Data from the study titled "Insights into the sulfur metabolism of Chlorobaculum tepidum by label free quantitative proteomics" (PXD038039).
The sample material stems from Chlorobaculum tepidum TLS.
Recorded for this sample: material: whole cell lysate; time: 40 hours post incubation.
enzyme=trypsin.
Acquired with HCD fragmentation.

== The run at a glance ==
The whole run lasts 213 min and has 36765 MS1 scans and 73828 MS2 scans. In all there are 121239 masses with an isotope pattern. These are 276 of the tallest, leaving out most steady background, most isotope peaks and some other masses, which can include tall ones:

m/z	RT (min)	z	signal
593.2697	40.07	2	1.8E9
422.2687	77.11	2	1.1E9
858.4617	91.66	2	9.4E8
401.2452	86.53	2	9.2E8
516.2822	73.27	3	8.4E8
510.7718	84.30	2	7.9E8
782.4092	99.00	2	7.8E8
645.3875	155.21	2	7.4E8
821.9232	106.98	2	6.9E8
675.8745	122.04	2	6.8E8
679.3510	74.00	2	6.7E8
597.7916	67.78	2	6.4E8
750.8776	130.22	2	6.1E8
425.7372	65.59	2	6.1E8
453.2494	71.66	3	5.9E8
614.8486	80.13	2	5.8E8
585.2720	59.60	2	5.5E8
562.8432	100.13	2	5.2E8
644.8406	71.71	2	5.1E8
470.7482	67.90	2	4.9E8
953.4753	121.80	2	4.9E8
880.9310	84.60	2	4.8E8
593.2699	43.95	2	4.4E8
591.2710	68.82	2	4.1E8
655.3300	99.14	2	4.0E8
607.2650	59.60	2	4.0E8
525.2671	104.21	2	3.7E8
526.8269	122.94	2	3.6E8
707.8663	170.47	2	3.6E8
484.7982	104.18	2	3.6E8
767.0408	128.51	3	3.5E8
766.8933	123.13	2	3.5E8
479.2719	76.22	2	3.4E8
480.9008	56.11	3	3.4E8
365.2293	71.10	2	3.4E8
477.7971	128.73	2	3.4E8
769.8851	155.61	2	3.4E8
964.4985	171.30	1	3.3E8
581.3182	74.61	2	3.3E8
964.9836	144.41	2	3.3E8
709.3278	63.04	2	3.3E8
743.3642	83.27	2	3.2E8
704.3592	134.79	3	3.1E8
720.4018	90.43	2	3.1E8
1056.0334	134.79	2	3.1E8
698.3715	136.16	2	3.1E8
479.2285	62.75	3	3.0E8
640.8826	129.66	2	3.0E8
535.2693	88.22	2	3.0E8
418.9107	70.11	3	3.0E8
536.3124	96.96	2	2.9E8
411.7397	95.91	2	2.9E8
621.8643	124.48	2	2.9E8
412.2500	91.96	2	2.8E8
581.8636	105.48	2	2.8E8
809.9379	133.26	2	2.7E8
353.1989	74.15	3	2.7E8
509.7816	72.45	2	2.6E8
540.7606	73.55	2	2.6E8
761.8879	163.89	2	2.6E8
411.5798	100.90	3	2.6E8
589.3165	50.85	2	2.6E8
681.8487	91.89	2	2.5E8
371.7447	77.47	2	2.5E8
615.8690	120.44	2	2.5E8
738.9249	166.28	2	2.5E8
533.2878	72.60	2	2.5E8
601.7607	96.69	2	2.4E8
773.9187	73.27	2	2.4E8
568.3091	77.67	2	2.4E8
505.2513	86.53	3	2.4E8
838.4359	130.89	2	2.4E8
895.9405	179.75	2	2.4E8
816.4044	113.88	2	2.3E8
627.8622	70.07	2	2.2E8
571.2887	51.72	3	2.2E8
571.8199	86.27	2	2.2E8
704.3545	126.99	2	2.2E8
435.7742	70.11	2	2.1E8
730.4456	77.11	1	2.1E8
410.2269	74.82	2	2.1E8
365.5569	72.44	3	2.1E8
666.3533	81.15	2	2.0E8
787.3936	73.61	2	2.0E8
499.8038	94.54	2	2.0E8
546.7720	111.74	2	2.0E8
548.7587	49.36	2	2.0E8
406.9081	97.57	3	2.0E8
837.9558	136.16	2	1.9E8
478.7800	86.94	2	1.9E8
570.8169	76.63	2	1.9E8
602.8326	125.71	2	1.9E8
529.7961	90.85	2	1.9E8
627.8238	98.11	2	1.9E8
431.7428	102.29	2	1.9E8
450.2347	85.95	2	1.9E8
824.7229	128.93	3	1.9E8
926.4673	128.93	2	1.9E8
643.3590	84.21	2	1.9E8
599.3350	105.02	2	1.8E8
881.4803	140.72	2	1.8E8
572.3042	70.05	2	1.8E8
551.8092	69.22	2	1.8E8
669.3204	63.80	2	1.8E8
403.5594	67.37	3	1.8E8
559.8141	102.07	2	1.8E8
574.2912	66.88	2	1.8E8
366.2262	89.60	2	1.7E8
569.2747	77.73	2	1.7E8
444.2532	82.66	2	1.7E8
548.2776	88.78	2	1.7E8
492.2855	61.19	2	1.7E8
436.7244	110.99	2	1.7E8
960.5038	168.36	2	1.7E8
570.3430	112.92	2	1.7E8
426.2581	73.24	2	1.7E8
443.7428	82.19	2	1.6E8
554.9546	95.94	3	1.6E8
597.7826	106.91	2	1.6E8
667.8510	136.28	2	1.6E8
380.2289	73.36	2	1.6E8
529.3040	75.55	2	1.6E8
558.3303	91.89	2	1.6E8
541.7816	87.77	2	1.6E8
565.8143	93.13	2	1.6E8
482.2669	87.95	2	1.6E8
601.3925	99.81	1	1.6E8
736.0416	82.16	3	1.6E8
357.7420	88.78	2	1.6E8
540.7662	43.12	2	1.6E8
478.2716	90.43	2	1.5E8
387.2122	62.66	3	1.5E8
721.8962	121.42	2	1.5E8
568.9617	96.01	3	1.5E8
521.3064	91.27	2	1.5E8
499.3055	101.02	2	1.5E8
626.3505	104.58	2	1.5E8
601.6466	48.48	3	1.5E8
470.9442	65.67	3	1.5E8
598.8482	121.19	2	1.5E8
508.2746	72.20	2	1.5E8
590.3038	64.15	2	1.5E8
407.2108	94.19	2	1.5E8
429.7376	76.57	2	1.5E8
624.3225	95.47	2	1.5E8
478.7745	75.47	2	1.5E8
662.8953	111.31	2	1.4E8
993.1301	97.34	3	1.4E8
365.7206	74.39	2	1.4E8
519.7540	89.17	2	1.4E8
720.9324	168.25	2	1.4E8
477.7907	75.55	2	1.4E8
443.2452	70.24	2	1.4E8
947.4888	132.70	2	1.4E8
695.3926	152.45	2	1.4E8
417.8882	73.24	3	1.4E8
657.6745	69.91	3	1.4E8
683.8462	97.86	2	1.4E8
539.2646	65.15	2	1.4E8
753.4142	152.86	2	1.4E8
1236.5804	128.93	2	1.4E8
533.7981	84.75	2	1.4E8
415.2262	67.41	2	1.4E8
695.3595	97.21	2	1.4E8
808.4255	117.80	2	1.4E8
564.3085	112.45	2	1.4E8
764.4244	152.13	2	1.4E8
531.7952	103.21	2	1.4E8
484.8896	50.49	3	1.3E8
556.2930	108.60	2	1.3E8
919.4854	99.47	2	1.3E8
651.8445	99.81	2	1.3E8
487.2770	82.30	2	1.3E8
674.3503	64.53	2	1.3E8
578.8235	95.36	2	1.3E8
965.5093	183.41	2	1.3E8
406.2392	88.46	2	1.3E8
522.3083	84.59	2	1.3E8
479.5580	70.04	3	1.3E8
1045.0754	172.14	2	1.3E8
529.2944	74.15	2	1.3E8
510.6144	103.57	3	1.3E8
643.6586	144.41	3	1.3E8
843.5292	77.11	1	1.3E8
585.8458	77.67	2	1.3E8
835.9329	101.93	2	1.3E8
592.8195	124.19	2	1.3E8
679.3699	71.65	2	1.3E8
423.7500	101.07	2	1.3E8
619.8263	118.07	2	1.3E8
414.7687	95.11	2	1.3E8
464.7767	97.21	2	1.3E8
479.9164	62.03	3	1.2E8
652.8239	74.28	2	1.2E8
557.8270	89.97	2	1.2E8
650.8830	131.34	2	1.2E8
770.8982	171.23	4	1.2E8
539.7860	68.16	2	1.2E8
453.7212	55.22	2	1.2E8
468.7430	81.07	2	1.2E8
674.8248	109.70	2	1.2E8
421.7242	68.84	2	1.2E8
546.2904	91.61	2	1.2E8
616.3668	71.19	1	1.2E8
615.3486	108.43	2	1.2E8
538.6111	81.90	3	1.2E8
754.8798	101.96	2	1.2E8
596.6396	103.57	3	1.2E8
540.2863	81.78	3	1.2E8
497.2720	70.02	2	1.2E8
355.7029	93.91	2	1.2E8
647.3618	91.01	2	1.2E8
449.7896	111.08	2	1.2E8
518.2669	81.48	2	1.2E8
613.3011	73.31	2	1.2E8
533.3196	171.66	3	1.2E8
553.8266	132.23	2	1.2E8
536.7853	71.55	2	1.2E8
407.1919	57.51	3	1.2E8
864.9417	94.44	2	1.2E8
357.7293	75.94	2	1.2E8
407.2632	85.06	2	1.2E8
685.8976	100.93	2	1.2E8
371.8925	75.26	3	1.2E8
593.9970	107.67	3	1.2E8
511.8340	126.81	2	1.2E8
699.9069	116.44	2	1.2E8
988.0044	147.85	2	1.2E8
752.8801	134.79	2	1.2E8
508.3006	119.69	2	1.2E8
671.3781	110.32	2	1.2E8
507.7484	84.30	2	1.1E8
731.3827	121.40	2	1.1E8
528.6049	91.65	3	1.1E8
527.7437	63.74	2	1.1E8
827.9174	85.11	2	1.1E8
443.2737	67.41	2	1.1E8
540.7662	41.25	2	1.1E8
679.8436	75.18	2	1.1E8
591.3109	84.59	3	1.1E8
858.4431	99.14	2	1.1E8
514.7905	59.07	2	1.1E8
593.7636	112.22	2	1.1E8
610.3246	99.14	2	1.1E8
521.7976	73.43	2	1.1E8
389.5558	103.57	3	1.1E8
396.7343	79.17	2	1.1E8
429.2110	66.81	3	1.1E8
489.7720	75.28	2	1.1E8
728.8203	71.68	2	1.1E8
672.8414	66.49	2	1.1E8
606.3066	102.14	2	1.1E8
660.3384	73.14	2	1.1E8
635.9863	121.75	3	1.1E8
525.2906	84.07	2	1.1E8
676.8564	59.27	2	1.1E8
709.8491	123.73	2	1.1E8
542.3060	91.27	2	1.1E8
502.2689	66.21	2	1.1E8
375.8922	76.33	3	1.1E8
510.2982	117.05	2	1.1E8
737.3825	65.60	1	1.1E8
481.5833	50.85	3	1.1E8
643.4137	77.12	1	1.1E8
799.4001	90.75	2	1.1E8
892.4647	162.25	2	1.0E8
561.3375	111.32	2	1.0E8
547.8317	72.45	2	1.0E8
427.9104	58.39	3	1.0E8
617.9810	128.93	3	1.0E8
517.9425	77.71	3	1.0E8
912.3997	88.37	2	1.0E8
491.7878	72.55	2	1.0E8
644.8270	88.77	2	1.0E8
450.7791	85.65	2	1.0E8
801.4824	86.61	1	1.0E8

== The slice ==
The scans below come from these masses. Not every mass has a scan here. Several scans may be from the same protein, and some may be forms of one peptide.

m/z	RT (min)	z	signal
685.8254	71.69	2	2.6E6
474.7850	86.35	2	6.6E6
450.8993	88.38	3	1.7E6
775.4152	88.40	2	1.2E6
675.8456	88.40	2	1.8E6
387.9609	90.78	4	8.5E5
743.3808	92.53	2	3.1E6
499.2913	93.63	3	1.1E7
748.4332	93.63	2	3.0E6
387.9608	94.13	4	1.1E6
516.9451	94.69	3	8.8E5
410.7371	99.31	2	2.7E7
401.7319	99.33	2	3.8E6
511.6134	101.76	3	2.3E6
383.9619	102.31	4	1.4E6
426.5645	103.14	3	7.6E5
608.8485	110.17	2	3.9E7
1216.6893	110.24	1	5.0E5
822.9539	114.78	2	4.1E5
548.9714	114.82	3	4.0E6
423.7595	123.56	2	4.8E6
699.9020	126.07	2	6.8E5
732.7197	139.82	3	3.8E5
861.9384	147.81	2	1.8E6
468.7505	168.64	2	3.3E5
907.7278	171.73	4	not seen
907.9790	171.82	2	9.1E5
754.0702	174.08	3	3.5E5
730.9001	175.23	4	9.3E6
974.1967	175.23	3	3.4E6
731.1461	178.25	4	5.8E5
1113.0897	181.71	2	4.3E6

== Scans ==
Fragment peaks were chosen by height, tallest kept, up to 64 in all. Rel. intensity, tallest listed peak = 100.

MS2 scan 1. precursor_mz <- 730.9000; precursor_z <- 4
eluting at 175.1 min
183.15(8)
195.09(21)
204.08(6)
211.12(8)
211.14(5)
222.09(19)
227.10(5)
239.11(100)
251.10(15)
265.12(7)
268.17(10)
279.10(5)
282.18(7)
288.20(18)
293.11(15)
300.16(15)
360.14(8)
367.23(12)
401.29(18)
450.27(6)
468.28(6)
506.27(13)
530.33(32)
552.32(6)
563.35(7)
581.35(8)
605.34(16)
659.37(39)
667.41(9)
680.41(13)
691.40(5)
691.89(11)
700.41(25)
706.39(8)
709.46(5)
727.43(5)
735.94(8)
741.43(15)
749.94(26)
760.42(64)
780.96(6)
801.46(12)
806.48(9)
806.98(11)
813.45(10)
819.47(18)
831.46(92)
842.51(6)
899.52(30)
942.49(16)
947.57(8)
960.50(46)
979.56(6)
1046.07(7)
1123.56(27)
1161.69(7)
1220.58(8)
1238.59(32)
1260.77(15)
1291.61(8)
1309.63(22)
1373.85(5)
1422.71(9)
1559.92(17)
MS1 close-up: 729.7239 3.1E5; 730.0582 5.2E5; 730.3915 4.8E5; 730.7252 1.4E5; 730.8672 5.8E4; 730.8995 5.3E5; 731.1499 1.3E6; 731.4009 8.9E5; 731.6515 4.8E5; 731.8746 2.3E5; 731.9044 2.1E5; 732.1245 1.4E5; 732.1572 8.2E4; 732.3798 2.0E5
First choice: THPGIVTIKPLANGVIADYEATEELIR
Certainty: very strong
Could also be: none in contention
From: Cell shape-determining protein MreB (mreB-1, Q8KEY5)
Assigned peaks:
ion	m/z
internal PL-CO	183.15
a2	211.12
internal PL	211.14
b2	239.11
internal DY-CO	251.10
internal YE-CO	265.12
internal PGI	268.17
internal DY	279.10
internal PLA	282.18
y2	288.20
internal YE	293.11
internal IAD	300.16
internal TEE	360.14
internal PGIV	367.23
y3	401.29
internal PGIVT	468.28
b5	506.27
y4	530.33
internal PLANGV	552.32
b6	605.34
y5	659.37
b14-H2O++	691.40
b14-NH3++	691.89
b14++	700.41
b7	706.39
b15-NH3++	741.43
b15++	749.94
y6	760.42
b8-H2O	801.46
b16++	806.48
b16++ isotope	806.98
y7-H2O	813.45
b8	819.47
y7	831.46
b18++	899.52
y8-H2O	942.49
b9	947.57
y8	960.50
y9	1123.56
y10-H2O	1220.58
y10	1238.59
y11-H2O	1291.61
y11	1309.63
y12	1422.71

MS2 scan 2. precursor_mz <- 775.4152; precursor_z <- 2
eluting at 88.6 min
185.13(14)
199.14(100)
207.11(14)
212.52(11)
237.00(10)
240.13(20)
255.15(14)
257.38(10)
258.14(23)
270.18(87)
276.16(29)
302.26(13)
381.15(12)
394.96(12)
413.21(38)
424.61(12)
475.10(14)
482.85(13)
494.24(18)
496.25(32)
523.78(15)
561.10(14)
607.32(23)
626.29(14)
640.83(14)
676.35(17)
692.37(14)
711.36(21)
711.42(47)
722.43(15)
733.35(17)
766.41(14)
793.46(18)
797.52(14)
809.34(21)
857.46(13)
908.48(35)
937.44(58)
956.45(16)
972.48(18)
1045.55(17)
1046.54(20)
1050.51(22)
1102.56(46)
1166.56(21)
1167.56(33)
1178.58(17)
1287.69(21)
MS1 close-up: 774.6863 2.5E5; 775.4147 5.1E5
First choice: VVAIGHDALLM(ox)HEK as its M+1 isotope
Certainty: very strong
Could also be: none in contention
From: Cell shape-determining protein MreB (mreB-1, Q8KEY5)
Assigned peaks:
ion	m/z
b2	199.14
y2-H2O	258.14
b3	270.18
y2	276.16
internal GHDA	381.15
y3	413.21
y4-CH4SO	496.25
b7	692.37
y7-CH4SO	793.46
y7	857.46
y8-CH4SO	908.48
y8	972.48
y9-CH4SO	1045.55
y9-CH4SO isotope	1046.54
y10-CH4SO	1102.56
y10	1166.56
y10 isotope	1167.56

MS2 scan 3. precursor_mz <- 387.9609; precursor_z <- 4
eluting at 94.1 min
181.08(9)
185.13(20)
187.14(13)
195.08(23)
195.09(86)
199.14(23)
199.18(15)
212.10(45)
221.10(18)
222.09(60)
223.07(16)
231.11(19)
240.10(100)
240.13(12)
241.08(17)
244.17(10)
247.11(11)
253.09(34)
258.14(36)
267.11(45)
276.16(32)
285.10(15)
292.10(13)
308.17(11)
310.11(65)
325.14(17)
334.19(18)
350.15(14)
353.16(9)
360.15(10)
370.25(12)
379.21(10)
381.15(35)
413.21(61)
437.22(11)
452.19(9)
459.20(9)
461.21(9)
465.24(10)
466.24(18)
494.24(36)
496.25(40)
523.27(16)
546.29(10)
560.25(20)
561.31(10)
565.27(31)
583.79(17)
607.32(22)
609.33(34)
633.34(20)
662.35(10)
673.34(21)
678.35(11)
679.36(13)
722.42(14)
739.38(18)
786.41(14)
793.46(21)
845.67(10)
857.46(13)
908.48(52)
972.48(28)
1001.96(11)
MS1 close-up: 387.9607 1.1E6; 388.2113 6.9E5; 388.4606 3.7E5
First choice: VVAIGHDALLM(ox)HEK
Certainty: very strong
Could also be: none in contention
From: Cell shape-determining protein MreB (mreB-1, Q8KEY5)
Assigned peaks:
ion	m/z
b2	199.14
y2-H2O	258.14
y2	276.16
y3	413.21
y4-CH4SO	496.25
y4	560.25
y10++	583.79
y5-CH4SO	609.33
y5	673.34
y6-CH4SO	722.42
y6	786.41
y7-CH4SO	793.46
y7	857.46
y8-CH4SO	908.48
y8	972.48

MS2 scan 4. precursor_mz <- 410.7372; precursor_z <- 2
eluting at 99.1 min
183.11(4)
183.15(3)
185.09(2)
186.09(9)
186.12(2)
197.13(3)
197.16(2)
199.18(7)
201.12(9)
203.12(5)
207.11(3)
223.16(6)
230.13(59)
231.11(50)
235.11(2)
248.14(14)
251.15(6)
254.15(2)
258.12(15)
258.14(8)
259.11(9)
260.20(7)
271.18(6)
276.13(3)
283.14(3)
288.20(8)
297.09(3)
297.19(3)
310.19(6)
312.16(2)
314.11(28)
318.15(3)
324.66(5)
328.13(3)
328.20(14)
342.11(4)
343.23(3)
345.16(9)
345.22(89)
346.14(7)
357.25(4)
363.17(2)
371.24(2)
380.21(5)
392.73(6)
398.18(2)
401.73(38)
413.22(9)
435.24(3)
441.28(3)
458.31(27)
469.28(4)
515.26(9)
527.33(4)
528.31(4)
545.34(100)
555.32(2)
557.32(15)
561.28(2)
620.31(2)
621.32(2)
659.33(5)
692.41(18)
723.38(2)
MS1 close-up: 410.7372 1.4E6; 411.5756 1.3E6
First choice: QFSLGIR
Certainty: very strong
Could also be: none in contention
From: Cell shape-determining protein MreB (mreB-1, Q8KEY5)
Assigned peaks:
ion	m/z
internal SL-H2O	183.11
internal SL	201.12
internal FS-CO	207.11
internal FS	235.11
a2	248.14
b2-H2O	258.12
internal SLG	258.14
b2-NH3	259.11
y2-NH3	271.18
b2	276.13
y2	288.20
y3-NH3	328.20
b3-H2O	345.16
y3	345.22
b3-NH3	346.14
b3	363.17
p-H2O++	401.73
y4-NH3	441.28
y4	458.31
b5-H2O	515.26
y5-H2O	527.33
y5-NH3	528.31
y5	545.34
y6	692.41

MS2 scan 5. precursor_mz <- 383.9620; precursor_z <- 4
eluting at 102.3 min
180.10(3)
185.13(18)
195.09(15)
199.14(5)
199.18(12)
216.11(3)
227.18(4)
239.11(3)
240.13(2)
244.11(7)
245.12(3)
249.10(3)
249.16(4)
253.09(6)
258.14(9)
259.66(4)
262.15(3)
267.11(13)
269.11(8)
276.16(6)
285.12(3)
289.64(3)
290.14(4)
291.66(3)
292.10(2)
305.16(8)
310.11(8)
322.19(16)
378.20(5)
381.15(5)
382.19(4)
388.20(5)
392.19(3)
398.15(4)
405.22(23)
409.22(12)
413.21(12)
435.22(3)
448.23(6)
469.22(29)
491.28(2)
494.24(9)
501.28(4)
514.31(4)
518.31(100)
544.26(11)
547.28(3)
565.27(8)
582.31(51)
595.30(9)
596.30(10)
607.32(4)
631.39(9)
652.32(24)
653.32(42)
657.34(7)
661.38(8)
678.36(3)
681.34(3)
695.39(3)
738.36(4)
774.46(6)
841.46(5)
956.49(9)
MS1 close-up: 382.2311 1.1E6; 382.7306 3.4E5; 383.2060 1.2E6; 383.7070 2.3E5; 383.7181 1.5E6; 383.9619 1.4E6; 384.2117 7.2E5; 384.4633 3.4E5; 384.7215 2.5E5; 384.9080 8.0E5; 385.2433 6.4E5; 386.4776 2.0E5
Compared with scan 3, the neutral mass is about 16.00 Da lighter. Shared peaks include that scan's b2, y2 and y3. Shifted by that mass: scan 3's y4 to 544.26, y5 to 657.34, y7 to 841.46, y8 to 956.49.
First choice: VVAIGHDALLMHEK
Certainty: strong
Could also be: none in contention
From: Cell shape-determining protein MreB (mreB-1, Q8KEY5)
Assigned peaks:
ion	m/z
b2	199.14
y2-H2O	258.14
y2	276.16
y3	413.21
y4	544.26
y9++	547.28
y5	657.34
y7	841.46
y8	956.49

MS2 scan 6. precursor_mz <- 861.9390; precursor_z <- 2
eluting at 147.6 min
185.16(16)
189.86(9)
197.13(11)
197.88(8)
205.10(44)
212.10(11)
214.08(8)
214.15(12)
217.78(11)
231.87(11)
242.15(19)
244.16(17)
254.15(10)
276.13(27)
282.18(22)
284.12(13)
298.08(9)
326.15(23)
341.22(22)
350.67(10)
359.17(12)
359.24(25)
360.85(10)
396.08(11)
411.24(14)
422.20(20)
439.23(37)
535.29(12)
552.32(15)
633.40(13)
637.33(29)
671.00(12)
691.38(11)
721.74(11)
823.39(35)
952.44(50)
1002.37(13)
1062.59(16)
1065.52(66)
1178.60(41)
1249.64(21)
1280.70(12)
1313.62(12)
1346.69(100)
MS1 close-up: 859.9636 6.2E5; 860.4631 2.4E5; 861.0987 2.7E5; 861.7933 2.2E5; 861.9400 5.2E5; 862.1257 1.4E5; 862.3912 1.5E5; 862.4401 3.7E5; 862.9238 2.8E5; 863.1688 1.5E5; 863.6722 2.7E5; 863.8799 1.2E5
First choice: FGATPALLEADYDALR
Certainty: very strong
Could also be: none in contention
From: DprA/SMF protein, putative DNA processing factor (dprA, Q8KFR7)
Assigned peaks:
ion	m/z
b2	205.10
b3	276.13
internal PAL	282.18
b4-H2O	359.17
y3	359.24
y5	637.33
y7	823.39
y8	952.44
y9	1065.52
y10	1178.60
y11	1249.64
y12	1346.69

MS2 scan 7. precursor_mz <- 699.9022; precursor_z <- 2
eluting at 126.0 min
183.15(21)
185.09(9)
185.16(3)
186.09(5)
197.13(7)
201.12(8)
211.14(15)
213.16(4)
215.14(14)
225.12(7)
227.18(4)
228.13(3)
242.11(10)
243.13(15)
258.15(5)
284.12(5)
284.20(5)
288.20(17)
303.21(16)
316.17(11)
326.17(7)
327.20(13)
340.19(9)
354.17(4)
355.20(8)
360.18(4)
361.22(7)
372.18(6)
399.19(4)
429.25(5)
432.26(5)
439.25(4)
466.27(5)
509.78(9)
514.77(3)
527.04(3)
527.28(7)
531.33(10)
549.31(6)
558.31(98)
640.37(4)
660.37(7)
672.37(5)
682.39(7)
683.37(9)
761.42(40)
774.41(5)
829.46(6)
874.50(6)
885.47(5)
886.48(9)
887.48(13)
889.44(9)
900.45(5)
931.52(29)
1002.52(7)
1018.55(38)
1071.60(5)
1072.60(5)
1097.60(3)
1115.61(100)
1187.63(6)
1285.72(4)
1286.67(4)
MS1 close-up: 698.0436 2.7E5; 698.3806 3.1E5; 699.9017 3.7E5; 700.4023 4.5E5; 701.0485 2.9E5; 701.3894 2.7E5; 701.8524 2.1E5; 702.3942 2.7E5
First choice: IGIPSGITEVEKR
Certainty: very strong
Could also be: none in contention
From: Cell shape-determining protein MreB (mreB-1, Q8KEY5)
Assigned peaks:
ion	m/z
internal IP-CO	183.15
internal PS	185.09
internal IT-H2O	197.13
internal IP	211.14
internal IT	215.14
internal PSG	242.11
internal EK	258.15
b3	284.20
y2	303.21
internal GIPS	355.20
y3	432.26
y8++	466.27
y9++	509.78
y4	531.33
y10-H2O++	549.31
y10++	558.31
y5	660.37
y6	761.42
y7	874.50
y8	931.52
y9	1018.55
y10-H2O	1097.60
y10	1115.61
y12	1285.72

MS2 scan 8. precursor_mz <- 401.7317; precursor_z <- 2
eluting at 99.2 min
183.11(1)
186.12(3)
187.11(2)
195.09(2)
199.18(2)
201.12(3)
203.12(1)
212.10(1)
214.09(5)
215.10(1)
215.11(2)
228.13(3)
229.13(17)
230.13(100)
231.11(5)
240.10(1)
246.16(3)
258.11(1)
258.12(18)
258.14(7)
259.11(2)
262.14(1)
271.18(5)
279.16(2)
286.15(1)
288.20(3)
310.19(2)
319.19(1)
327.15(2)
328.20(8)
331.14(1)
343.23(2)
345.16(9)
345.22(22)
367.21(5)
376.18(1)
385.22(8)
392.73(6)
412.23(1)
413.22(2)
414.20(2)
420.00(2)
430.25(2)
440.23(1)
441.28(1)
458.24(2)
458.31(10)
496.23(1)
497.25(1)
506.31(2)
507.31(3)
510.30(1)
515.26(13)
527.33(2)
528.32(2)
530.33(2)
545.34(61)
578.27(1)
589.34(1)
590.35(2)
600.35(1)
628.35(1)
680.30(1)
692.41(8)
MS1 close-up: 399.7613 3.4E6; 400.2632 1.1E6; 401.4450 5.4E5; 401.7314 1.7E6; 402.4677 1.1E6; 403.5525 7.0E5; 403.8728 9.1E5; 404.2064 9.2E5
First choice: no peptide assigned

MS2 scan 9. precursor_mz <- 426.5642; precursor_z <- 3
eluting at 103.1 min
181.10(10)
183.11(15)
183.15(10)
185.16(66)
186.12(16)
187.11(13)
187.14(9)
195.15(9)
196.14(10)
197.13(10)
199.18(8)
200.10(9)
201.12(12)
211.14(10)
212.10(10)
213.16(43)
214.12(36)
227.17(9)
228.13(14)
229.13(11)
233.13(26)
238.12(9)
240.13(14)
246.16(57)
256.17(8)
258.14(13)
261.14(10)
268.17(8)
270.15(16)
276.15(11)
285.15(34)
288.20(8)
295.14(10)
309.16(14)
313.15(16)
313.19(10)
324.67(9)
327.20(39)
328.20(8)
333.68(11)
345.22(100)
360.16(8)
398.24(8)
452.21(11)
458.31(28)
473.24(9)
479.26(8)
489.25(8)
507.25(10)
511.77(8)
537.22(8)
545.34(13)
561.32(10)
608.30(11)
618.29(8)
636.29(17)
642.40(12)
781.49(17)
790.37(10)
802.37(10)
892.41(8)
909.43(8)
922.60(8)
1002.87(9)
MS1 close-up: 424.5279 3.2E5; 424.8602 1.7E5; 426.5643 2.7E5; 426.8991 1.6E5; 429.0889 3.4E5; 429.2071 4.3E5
First choice: GVVLNEPSIVAR, carrying an aluminium ion in place of three protons (+23.958 Da) at an undetermined site
Certainty: strong
Could also be: none in contention
From: Cell shape-determining protein MreB (mreB-1, Q8KEY5)
Assigned peaks:
ion	m/z
y2-NH3	229.13
y2	246.16
b3	256.17
y6-NH3++	313.19
internal VLN	327.20
y3-NH3	328.20
y3	345.22
y4	458.31
y9++	511.77
y5	545.34
a6	608.30
b6-H2O	618.29
b6	636.29
y6	642.40
b8-H2O	802.37
y8-NH3	892.41
y8	909.43

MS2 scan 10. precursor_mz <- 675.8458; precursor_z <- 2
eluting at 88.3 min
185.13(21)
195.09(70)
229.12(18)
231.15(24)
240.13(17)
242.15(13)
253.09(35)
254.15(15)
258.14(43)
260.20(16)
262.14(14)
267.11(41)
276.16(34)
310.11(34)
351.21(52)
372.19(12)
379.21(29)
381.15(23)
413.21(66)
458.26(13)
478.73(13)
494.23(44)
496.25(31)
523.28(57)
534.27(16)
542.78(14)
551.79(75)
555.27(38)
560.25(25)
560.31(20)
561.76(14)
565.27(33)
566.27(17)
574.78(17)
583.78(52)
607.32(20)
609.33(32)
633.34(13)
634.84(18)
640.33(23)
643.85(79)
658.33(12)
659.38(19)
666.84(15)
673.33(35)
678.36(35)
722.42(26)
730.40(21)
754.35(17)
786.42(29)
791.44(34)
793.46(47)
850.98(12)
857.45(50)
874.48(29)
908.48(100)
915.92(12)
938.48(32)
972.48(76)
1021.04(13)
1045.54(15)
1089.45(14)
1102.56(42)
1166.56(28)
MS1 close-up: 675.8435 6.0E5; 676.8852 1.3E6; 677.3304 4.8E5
Compared with scan 3, this peptide measures about 198.14 Da lighter. Recurring here: scan 3's y2, y3, y4, y5, y6, y7, y8 and y10++.
First choice: AIGHDALLM(ox)HEK
Certainty: very strong
Could also be: none in contention
From: Cell shape-determining protein MreB (mreB-1, Q8KEY5)
Assigned peaks:
ion	m/z
b2	185.13
b3	242.15
y2-H2O	258.14
y2	276.16
internal GHD	310.11
a4	351.21
b4	379.21
internal GHDA	381.15
y3	413.21
b5	494.23
y4-CH4SO	496.25
y9-CH4SO++	523.28
y10-CH4SO++	551.79
y9++	555.27
y4	560.25
b6	565.27
y10-H2O++	574.78
y10++	583.78
y5-CH4SO	609.33
y11++	640.33
p-CH4SO++	643.85
p-H2O++	666.84
y5	673.33
b7	678.36
y6-CH4SO	722.42
y6	786.42
b8	791.44
y7-CH4SO	793.46
y7	857.45
b9-CH4SO	874.48
y8-CH4SO	908.48
b9	938.48
y8	972.48
y9-CH4SO	1045.54
y10-CH4SO	1102.56
y10	1166.56

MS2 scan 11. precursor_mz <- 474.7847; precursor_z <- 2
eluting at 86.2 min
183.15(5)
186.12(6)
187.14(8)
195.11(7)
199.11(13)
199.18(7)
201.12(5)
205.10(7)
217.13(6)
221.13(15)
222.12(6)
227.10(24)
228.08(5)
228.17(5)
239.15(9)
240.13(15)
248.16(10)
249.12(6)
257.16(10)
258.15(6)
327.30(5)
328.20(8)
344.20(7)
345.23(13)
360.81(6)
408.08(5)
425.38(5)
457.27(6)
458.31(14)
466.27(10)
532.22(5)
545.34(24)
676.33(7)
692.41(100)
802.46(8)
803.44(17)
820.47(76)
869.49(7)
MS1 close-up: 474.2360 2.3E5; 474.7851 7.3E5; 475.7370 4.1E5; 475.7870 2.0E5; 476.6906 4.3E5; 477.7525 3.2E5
Compared with scan 4, this peptide measures about 128.10 Da heavier. Shared peaks include that scan's y3, y4, y5 and y6.
First choice: KQFSLGIR
Certainty: very strong
Could also be: none in contention
From: Cell shape-determining protein MreB (mreB-1, Q8KEY5)
Assigned peaks:
ion	m/z
internal SL	201.12
b2-H2O	239.15
b2-NH3	240.13
b2	257.16
internal SLG	258.15
y3-NH3	328.20
y3	345.23
y4	458.31
p-NH3++	466.27
y5	545.34
y6	692.41
y7-H2O	802.46
y7-NH3	803.44
y7	820.47

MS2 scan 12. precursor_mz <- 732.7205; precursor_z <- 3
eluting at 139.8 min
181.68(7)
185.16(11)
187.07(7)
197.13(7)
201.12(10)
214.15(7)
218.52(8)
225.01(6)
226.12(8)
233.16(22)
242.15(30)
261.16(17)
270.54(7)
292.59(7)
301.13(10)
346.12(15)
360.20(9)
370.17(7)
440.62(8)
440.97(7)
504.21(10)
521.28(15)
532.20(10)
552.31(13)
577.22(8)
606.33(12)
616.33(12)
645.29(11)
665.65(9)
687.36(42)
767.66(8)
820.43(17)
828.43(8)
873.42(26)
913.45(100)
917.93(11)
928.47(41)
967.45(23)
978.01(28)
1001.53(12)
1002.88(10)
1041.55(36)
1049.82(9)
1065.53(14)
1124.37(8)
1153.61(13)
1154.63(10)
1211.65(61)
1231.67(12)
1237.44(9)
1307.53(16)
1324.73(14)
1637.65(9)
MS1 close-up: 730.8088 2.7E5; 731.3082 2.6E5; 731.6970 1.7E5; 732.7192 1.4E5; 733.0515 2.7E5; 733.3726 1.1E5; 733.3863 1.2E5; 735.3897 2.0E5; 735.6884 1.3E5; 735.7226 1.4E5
First choice: GAIVSEEWIGIKPEPGNFPR
Certainty: strong
Could also be: none in contention
From: DprA/SMF protein, putative DNA processing factor (dprA, Q8KFR7)
Assigned peaks:
ion	m/z
a3	214.15
b3	242.15
internal SEE	346.12
y9++	521.28
internal SEEW	532.20
y11++	606.33
y6	687.36
y14++	820.43
y8	913.45
y16++	928.47
y17++	978.01
y9	1041.55
y10	1154.63
y11	1211.65
y12	1324.73

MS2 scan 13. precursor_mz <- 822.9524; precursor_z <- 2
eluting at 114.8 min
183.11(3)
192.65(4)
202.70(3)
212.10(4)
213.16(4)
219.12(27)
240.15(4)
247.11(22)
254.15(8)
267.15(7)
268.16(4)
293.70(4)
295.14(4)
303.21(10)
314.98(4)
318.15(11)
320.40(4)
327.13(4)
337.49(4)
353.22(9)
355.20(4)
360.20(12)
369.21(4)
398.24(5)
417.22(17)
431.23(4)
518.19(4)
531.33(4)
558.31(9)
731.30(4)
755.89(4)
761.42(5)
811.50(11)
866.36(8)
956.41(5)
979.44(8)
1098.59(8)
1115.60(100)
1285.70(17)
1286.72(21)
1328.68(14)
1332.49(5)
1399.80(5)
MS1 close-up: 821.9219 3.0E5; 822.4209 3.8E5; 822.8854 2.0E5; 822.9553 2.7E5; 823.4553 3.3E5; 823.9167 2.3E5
Against scan 7, this peptide measures about 246.10 Da heavier. Recurring here: scan 7's y2, y6, y10, y10++ and y12.
First choice: M(ox)VIGIPSGITEVEKR
Certainty: very strong
Could also be: none in contention
From: Cell shape-determining protein MreB (mreB-1, Q8KEY5)
Assigned peaks:
ion	m/z
b2-CH4SO	183.11
internal VI	213.16
a2	219.12
b2	247.11
internal GIP	268.16
y2	303.21
b4-CH4SO	353.22
internal GIPS	355.20
b3	360.20
b4	417.22
y10++	558.31
y6	761.42
y10	1115.60
y12	1285.70
y12 isotope	1286.72

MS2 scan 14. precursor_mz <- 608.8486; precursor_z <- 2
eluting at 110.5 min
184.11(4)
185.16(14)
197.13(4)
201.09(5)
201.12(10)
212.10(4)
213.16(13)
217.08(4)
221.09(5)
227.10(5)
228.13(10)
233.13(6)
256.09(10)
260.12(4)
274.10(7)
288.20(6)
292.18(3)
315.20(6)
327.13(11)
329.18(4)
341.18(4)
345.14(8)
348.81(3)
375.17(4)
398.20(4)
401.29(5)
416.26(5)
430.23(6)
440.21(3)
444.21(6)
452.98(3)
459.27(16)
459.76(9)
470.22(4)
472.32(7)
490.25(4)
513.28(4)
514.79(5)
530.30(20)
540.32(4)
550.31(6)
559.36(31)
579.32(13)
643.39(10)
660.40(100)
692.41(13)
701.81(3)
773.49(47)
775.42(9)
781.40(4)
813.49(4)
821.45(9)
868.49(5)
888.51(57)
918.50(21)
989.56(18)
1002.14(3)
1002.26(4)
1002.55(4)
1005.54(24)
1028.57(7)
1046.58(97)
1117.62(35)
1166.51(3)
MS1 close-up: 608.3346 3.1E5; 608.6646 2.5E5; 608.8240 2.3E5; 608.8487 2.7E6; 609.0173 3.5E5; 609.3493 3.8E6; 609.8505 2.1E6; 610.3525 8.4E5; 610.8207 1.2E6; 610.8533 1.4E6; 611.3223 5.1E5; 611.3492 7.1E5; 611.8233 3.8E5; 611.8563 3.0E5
First choice: VAGTDITSAIIR
Certainty: very strong
Could also be: none in contention
From: Cell shape-determining protein MreB (mreB-1, Q8KEY5)
Assigned peaks:
ion	m/z
internal TD	217.08
b3	228.13
internal GTD-H2O	256.09
internal TSA	260.12
internal GTD	274.10
y2	288.20
b4	329.18
internal AGTD	345.14
y3	401.29
b5	444.21
y4	472.32
y10-H2O++	514.79
y11-H2O++	550.31
y5	559.36
y6	660.40
y7	773.49
y8	888.51
y9	989.56
y10-H2O	1028.57
y10	1046.58
y11	1117.62
Likely also present: VLSPELYAVAR [z=2] - b2 213.16, y4 416.26, y5 579.32, y6 692.41, y7 821.45, y8 918.50, y9 1005.54

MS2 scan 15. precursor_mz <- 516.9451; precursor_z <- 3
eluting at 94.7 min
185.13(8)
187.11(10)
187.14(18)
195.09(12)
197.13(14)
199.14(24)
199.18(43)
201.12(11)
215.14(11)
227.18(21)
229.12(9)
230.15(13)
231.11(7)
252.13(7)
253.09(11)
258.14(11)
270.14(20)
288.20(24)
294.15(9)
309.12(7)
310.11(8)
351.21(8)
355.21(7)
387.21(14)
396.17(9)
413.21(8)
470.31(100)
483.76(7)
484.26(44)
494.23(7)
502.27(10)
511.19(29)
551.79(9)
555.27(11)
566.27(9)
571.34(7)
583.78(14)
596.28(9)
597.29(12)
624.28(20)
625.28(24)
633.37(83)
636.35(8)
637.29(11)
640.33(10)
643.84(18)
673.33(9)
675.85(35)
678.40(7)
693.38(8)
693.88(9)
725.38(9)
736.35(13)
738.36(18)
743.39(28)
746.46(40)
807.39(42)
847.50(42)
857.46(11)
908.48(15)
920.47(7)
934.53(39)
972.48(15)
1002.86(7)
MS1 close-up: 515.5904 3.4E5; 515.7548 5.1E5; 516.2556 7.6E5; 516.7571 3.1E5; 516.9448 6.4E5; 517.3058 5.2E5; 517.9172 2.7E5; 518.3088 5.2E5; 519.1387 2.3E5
The same neutral mass as scan 3, in a different charge state. The peaks in common include that scan's b2, y3, y5, y7, y8 and y10++.
First choice: VVAIGHDALLM(ox)HEK
Certainty: strong
Could also be: none in contention
From: Cell shape-determining protein MreB (mreB-1, Q8KEY5)
Assigned peaks:
ion	m/z
b2	199.14
y2-H2O	258.14
y3	413.21
y10-CH4SO++	551.79
y9++	555.27
y10++	583.78
y11++	640.33
y12-CH4SO++	643.84
y5	673.33
y12++	675.85
y13-CH4SO++	693.38
y13-CH4SO++ isotope	693.88
y13++	725.38
y7	857.46
y8-CH4SO	908.48
y8	972.48

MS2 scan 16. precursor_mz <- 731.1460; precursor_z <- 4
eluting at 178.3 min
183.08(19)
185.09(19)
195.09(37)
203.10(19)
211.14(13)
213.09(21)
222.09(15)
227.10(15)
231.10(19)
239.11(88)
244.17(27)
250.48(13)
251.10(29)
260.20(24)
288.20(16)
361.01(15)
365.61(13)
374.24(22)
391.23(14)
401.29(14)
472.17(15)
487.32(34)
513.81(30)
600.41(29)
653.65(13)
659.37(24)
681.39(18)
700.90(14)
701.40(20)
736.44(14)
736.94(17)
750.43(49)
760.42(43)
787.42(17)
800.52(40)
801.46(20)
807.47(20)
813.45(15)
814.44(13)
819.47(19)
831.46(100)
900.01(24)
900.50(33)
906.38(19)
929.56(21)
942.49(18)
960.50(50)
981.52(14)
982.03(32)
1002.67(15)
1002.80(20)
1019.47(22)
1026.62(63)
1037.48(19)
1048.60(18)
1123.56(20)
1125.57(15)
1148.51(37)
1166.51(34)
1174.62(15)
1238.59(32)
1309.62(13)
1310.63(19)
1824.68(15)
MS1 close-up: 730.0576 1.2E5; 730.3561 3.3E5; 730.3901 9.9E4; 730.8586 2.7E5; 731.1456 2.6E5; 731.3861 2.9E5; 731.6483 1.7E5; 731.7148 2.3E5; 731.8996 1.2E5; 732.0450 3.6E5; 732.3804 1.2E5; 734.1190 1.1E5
Against scan 1, this peptide measures about 0.98 Da heavier. Shared peaks include scan 1's y3, y5, y6, y7, y8, y9, y10 and y11. Shifted by that mass, divided by the ion's charge: scan 1's b14++ to 700.90, b15++ to 750.43, b18++ to 900.01.
First choice: THPGIVTIKPLAN(deam)GVIADYEATEELIR
Certainty: strong
Could also be: none in contention
From: Cell shape-determining protein MreB (mreB-1, Q8KEY5)
Assigned peaks:
ion	m/z
internal TE-CO	203.10
internal PL	211.14
internal TE-H2O	213.09
internal TE	231.10
b2	239.11
y2	288.20
y3	401.29
b10-H2O++	513.81
y5	659.37
b14++	700.90
b14++ isotope	701.40
b15++	750.43
y6	760.42
b8-H2O	801.46
y7-H2O	813.45
b8	819.47
y7	831.46
b18++	900.01
b18++ isotope	900.50
b9-H2O	929.56
y8-H2O	942.49
y8	960.50
b10-H2O	1026.62
y9	1123.56
y10	1238.59
y11	1309.62
y11 isotope	1310.63

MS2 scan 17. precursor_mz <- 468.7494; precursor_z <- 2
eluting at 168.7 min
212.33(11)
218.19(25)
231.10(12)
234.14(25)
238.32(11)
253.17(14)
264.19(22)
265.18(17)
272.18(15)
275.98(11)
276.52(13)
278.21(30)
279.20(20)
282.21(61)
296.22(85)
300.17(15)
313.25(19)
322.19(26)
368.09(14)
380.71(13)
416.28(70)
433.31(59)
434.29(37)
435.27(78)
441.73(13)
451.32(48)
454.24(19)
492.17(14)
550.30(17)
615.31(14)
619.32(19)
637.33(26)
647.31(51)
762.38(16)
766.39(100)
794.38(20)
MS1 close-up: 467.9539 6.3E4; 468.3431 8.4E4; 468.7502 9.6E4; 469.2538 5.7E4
First choice: GIFS(-h2o)DLFR
Certainty: moderate
Could also be: none in contention
From: Cell shape-determining protein MreB (mreB-1, Q8KEY5), if the peptide is right
Assigned peaks:
ion	m/z
b3-H2O	300.17
y2	322.19
y3	435.27
y4	550.30
b6	615.31
y5	619.32
b7	762.38
y6	766.39

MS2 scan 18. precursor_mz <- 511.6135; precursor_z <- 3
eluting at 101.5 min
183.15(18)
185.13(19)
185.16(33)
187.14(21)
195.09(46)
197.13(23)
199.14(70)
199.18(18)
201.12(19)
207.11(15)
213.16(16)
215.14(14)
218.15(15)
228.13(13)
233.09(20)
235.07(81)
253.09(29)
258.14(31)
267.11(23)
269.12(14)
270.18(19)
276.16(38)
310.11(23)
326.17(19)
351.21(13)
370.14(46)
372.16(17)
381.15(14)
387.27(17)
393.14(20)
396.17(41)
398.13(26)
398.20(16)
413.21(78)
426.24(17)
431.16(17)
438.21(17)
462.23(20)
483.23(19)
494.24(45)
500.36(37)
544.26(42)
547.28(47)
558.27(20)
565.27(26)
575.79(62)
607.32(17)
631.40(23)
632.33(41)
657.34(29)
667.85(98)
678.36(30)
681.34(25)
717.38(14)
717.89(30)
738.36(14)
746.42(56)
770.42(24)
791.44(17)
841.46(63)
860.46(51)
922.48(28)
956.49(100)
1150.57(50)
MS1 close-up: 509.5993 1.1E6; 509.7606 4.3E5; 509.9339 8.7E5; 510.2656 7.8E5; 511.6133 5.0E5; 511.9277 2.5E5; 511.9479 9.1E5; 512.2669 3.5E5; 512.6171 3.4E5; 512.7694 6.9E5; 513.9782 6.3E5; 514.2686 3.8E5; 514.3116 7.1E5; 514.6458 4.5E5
The same neutral mass as scan 5, in a different charge state. Recurring here: scan 5's b2, y2, y3, y4, y5, y7, y8 and y9++.
First choice: VVAIGHDALLMHEK
Certainty: very strong
Could also be: none in contention
From: Cell shape-determining protein MreB (mreB-1, Q8KEY5)
Assigned peaks:
ion	m/z
internal AI	185.13
internal GH	195.09
b2	199.14
y3++	207.11
internal HD	253.09
y2-H2O	258.14
internal HE	267.11
b3	270.18
y2	276.16
internal GHD	310.11
internal GHDA	381.15
y3	413.21
y4	544.26
y9++	547.28
y10++	575.79
y11++	632.33
y5	657.34
y12++	667.85
y13++	717.38
y6	770.42
y7	841.46
y8	956.49
y10	1150.57

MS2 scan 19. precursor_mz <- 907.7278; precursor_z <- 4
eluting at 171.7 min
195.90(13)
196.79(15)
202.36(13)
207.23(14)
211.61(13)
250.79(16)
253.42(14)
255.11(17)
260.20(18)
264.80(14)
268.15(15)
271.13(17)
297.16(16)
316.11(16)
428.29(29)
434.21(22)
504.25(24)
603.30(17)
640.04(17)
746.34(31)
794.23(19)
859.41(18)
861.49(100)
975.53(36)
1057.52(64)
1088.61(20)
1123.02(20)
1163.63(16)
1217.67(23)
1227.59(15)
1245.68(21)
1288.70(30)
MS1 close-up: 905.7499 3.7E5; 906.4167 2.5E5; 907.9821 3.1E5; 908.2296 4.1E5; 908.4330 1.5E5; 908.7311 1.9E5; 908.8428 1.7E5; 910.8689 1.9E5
First choice: GTNYLIQQNHAKPVFSAEDILAELNPAQHPALK
Certainty: strong
Could also be: none in contention
From: DprA/SMF protein, putative DNA processing factor (dprA, Q8KFR7)
Assigned peaks:
ion	m/z
b3-H2O	255.11
y2	260.20
internal PAQ	297.16
internal AED	316.11
y4	428.29
internal PAQH	434.21
y8	861.49
y9	975.53
b19++	1057.52
y10	1088.61
y11	1217.67
y12	1288.70

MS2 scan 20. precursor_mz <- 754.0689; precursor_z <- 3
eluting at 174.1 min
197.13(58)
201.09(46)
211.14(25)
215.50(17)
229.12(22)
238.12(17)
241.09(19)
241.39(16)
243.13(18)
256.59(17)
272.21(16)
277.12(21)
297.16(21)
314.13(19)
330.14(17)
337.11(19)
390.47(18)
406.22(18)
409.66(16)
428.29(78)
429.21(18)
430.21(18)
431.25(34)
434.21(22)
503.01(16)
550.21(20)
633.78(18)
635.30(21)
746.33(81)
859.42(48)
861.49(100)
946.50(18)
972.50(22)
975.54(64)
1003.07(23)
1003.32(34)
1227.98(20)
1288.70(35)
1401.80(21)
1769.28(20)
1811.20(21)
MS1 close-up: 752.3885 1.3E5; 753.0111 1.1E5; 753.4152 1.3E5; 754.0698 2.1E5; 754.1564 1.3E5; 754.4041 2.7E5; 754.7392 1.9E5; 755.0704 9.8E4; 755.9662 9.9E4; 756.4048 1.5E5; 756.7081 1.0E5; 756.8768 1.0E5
Relative to scan 19, this peptide measures about 1367.70 Da lighter. Recurring here: scan 19's y4, y8, y9 and y12.
First choice: PVFSAEDILAELNPAQHPALK
Certainty: strong
Could also be: none in contention
From: DprA/SMF protein, putative DNA processing factor (dprA, Q8KFR7)
Assigned peaks:
ion	m/z
b2	197.13
internal AE	201.09
internal DI	229.12
internal EL	243.13
internal PAQ	297.16
y4	428.29
y8++	431.25
internal PAQH	434.21
b7	746.33
b8	859.42
y8	861.49
b9	972.50
y9	975.54
y12	1288.70

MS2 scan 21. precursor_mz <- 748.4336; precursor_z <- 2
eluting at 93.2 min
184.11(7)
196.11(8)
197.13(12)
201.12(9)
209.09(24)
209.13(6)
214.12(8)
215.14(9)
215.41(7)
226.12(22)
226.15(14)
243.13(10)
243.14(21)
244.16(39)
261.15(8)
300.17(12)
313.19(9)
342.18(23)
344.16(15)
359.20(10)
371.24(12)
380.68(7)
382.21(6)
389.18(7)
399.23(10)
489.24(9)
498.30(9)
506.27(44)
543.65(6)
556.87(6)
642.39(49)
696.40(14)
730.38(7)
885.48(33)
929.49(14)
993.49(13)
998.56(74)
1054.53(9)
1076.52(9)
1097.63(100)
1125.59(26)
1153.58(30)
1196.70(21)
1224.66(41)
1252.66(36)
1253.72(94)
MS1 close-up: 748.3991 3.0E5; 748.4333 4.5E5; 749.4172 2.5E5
First choice: NKGVVLNEPSIVAR
Certainty: strong
Could also be: none in contention
From: Cell shape-determining protein MreB (mreB-1, Q8KEY5)
Assigned peaks:
ion	m/z
internal SI	201.12
b2-NH3	226.12
b2	243.14
b3	300.17
a4	371.24
b4-NH3	382.21
b4	399.23
b5	498.30
y6	642.39
y8	885.48
y9	998.56
y10	1097.63
y11	1196.70
y12	1253.72

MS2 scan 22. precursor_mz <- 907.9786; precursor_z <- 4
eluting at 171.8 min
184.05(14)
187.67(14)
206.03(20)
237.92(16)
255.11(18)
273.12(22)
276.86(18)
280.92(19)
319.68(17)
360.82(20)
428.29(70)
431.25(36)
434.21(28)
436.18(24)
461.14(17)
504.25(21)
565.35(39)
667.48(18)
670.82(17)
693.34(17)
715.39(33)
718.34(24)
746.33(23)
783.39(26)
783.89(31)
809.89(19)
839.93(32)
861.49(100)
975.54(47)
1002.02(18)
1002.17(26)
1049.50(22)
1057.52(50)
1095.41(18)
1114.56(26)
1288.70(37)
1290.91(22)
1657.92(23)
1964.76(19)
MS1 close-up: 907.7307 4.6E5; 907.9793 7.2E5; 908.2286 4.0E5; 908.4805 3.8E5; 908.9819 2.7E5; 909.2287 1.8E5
First choice: GTNYLIQQNHAKPVFSAEDILAELNPAQHPALK as its M+1 isotope
Certainty: strong
Could also be: none in contention
From: DprA/SMF protein, putative DNA processing factor (dprA, Q8KFR7)
Assigned peaks:
ion	m/z
b3-H2O	255.11
b3	273.12
y4	428.29
y8++	431.25
internal PAQH	434.21
b4	436.18
y5	565.35
y8	861.49
y9	975.54
b19++	1057.52
y12	1288.70

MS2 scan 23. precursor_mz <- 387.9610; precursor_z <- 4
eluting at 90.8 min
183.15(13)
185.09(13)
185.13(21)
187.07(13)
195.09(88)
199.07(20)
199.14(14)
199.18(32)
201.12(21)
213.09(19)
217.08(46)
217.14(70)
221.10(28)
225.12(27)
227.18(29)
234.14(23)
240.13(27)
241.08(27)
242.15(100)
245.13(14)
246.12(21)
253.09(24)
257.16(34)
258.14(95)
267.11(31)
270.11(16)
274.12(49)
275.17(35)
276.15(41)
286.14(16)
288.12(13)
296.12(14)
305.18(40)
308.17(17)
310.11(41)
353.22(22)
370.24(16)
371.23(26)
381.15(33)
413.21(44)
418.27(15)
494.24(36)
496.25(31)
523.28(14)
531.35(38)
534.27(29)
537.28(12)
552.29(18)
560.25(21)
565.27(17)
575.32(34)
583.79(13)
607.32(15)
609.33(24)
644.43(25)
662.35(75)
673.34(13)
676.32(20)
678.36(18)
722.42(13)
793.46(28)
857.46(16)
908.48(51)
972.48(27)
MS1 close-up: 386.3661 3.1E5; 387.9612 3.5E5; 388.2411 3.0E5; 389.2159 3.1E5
Same precursor as scan 3, but 3 min earlier. Shared peaks include scan 3's b2, y2, y3, y4, y5, y7, y8 and y10++.
First choice: VVAIGHDALLM(ox)HEK
Certainty: very strong
Could also be: none in contention
From: Cell shape-determining protein MreB (mreB-1, Q8KEY5)
Assigned peaks:
ion	m/z
b2	199.14
y2-H2O	258.14
y2	276.15
y3	413.21
y4-CH4SO	496.25
y4	560.25
y10++	583.79
y5-CH4SO	609.33
y5	673.34
y6-CH4SO	722.42
y7-CH4SO	793.46
y7	857.46
y8-CH4SO	908.48
y8	972.48

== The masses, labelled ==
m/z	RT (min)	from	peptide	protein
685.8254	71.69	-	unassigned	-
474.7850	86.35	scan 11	KQFSLGIR	mreB-1
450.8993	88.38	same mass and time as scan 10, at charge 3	AIGHDALLM(ox)HEK	mreB-1
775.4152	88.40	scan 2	VVAIGHDALLM(ox)HEK as its M+1 isotope	mreB-1
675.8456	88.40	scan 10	AIGHDALLM(ox)HEK	mreB-1
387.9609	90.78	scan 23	VVAIGHDALLM(ox)HEK	mreB-1
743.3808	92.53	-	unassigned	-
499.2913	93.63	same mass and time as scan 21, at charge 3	NKGVVLNEPSIVAR	mreB-1
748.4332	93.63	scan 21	NKGVVLNEPSIVAR	mreB-1
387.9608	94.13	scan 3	VVAIGHDALLM(ox)HEK	mreB-1
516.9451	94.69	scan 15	VVAIGHDALLM(ox)HEK	mreB-1
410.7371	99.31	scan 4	QFSLGIR	mreB-1
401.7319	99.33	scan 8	unassigned	-
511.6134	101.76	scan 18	VVAIGHDALLMHEK	mreB-1
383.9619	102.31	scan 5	VVAIGHDALLMHEK	mreB-1
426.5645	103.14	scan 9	GVVLNEPSIVAR plus an aluminium ion in place of three protons (+23.958 Da), site not determined	mreB-1
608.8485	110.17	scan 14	VAGTDITSAIIR	mreB-1
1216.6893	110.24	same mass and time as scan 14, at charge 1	VAGTDITSAIIR	mreB-1
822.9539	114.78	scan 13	M(ox)VIGIPSGITEVEKR	mreB-1
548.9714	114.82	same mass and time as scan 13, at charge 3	M(ox)VIGIPSGITEVEKR	mreB-1
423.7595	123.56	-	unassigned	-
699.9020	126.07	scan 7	IGIPSGITEVEKR	mreB-1
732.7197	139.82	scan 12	GAIVSEEWIGIKPEPGNFPR	dprA
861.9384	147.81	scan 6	FGATPALLEADYDALR	dprA
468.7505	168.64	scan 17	GIFS(-h2o)DLFR (uncertain)	mreB-1, if the peptide is right
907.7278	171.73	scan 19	GTNYLIQQNHAKPVFSAEDILAELNPAQHPALK	dprA
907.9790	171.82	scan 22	GTNYLIQQNHAKPVFSAEDILAELNPAQHPALK as its M+1 isotope	dprA
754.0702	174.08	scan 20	PVFSAEDILAELNPAQHPALK	dprA
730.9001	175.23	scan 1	THPGIVTIKPLANGVIADYEATEELIR	mreB-1
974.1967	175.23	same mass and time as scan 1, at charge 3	THPGIVTIKPLANGVIADYEATEELIR	mreB-1
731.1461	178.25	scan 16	THPGIVTIKPLAN(deam)GVIADYEATEELIR	mreB-1
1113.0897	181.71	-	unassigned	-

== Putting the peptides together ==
- Scans 1, 2, 3, 4, 5, 7, 9, 10, 11, 13, 14, 15, 16, 18, 21 and 23: 10 peptides of Cell shape-determining protein MreB (mreB-1, Q8KEY5). These scans cover residues 26-39, 46-86, 94-101, 103-117 and 182-193 of its 342 residues. Scan 17 may belong here too.
- Scans 6, 12, 19, 20 and 22: 4 peptides of DprA/SMF protein, putative DNA processing factor (dprA, Q8KFR7). These scans cover residues 53-68, 228-247 and 298-330 of its 399 residues.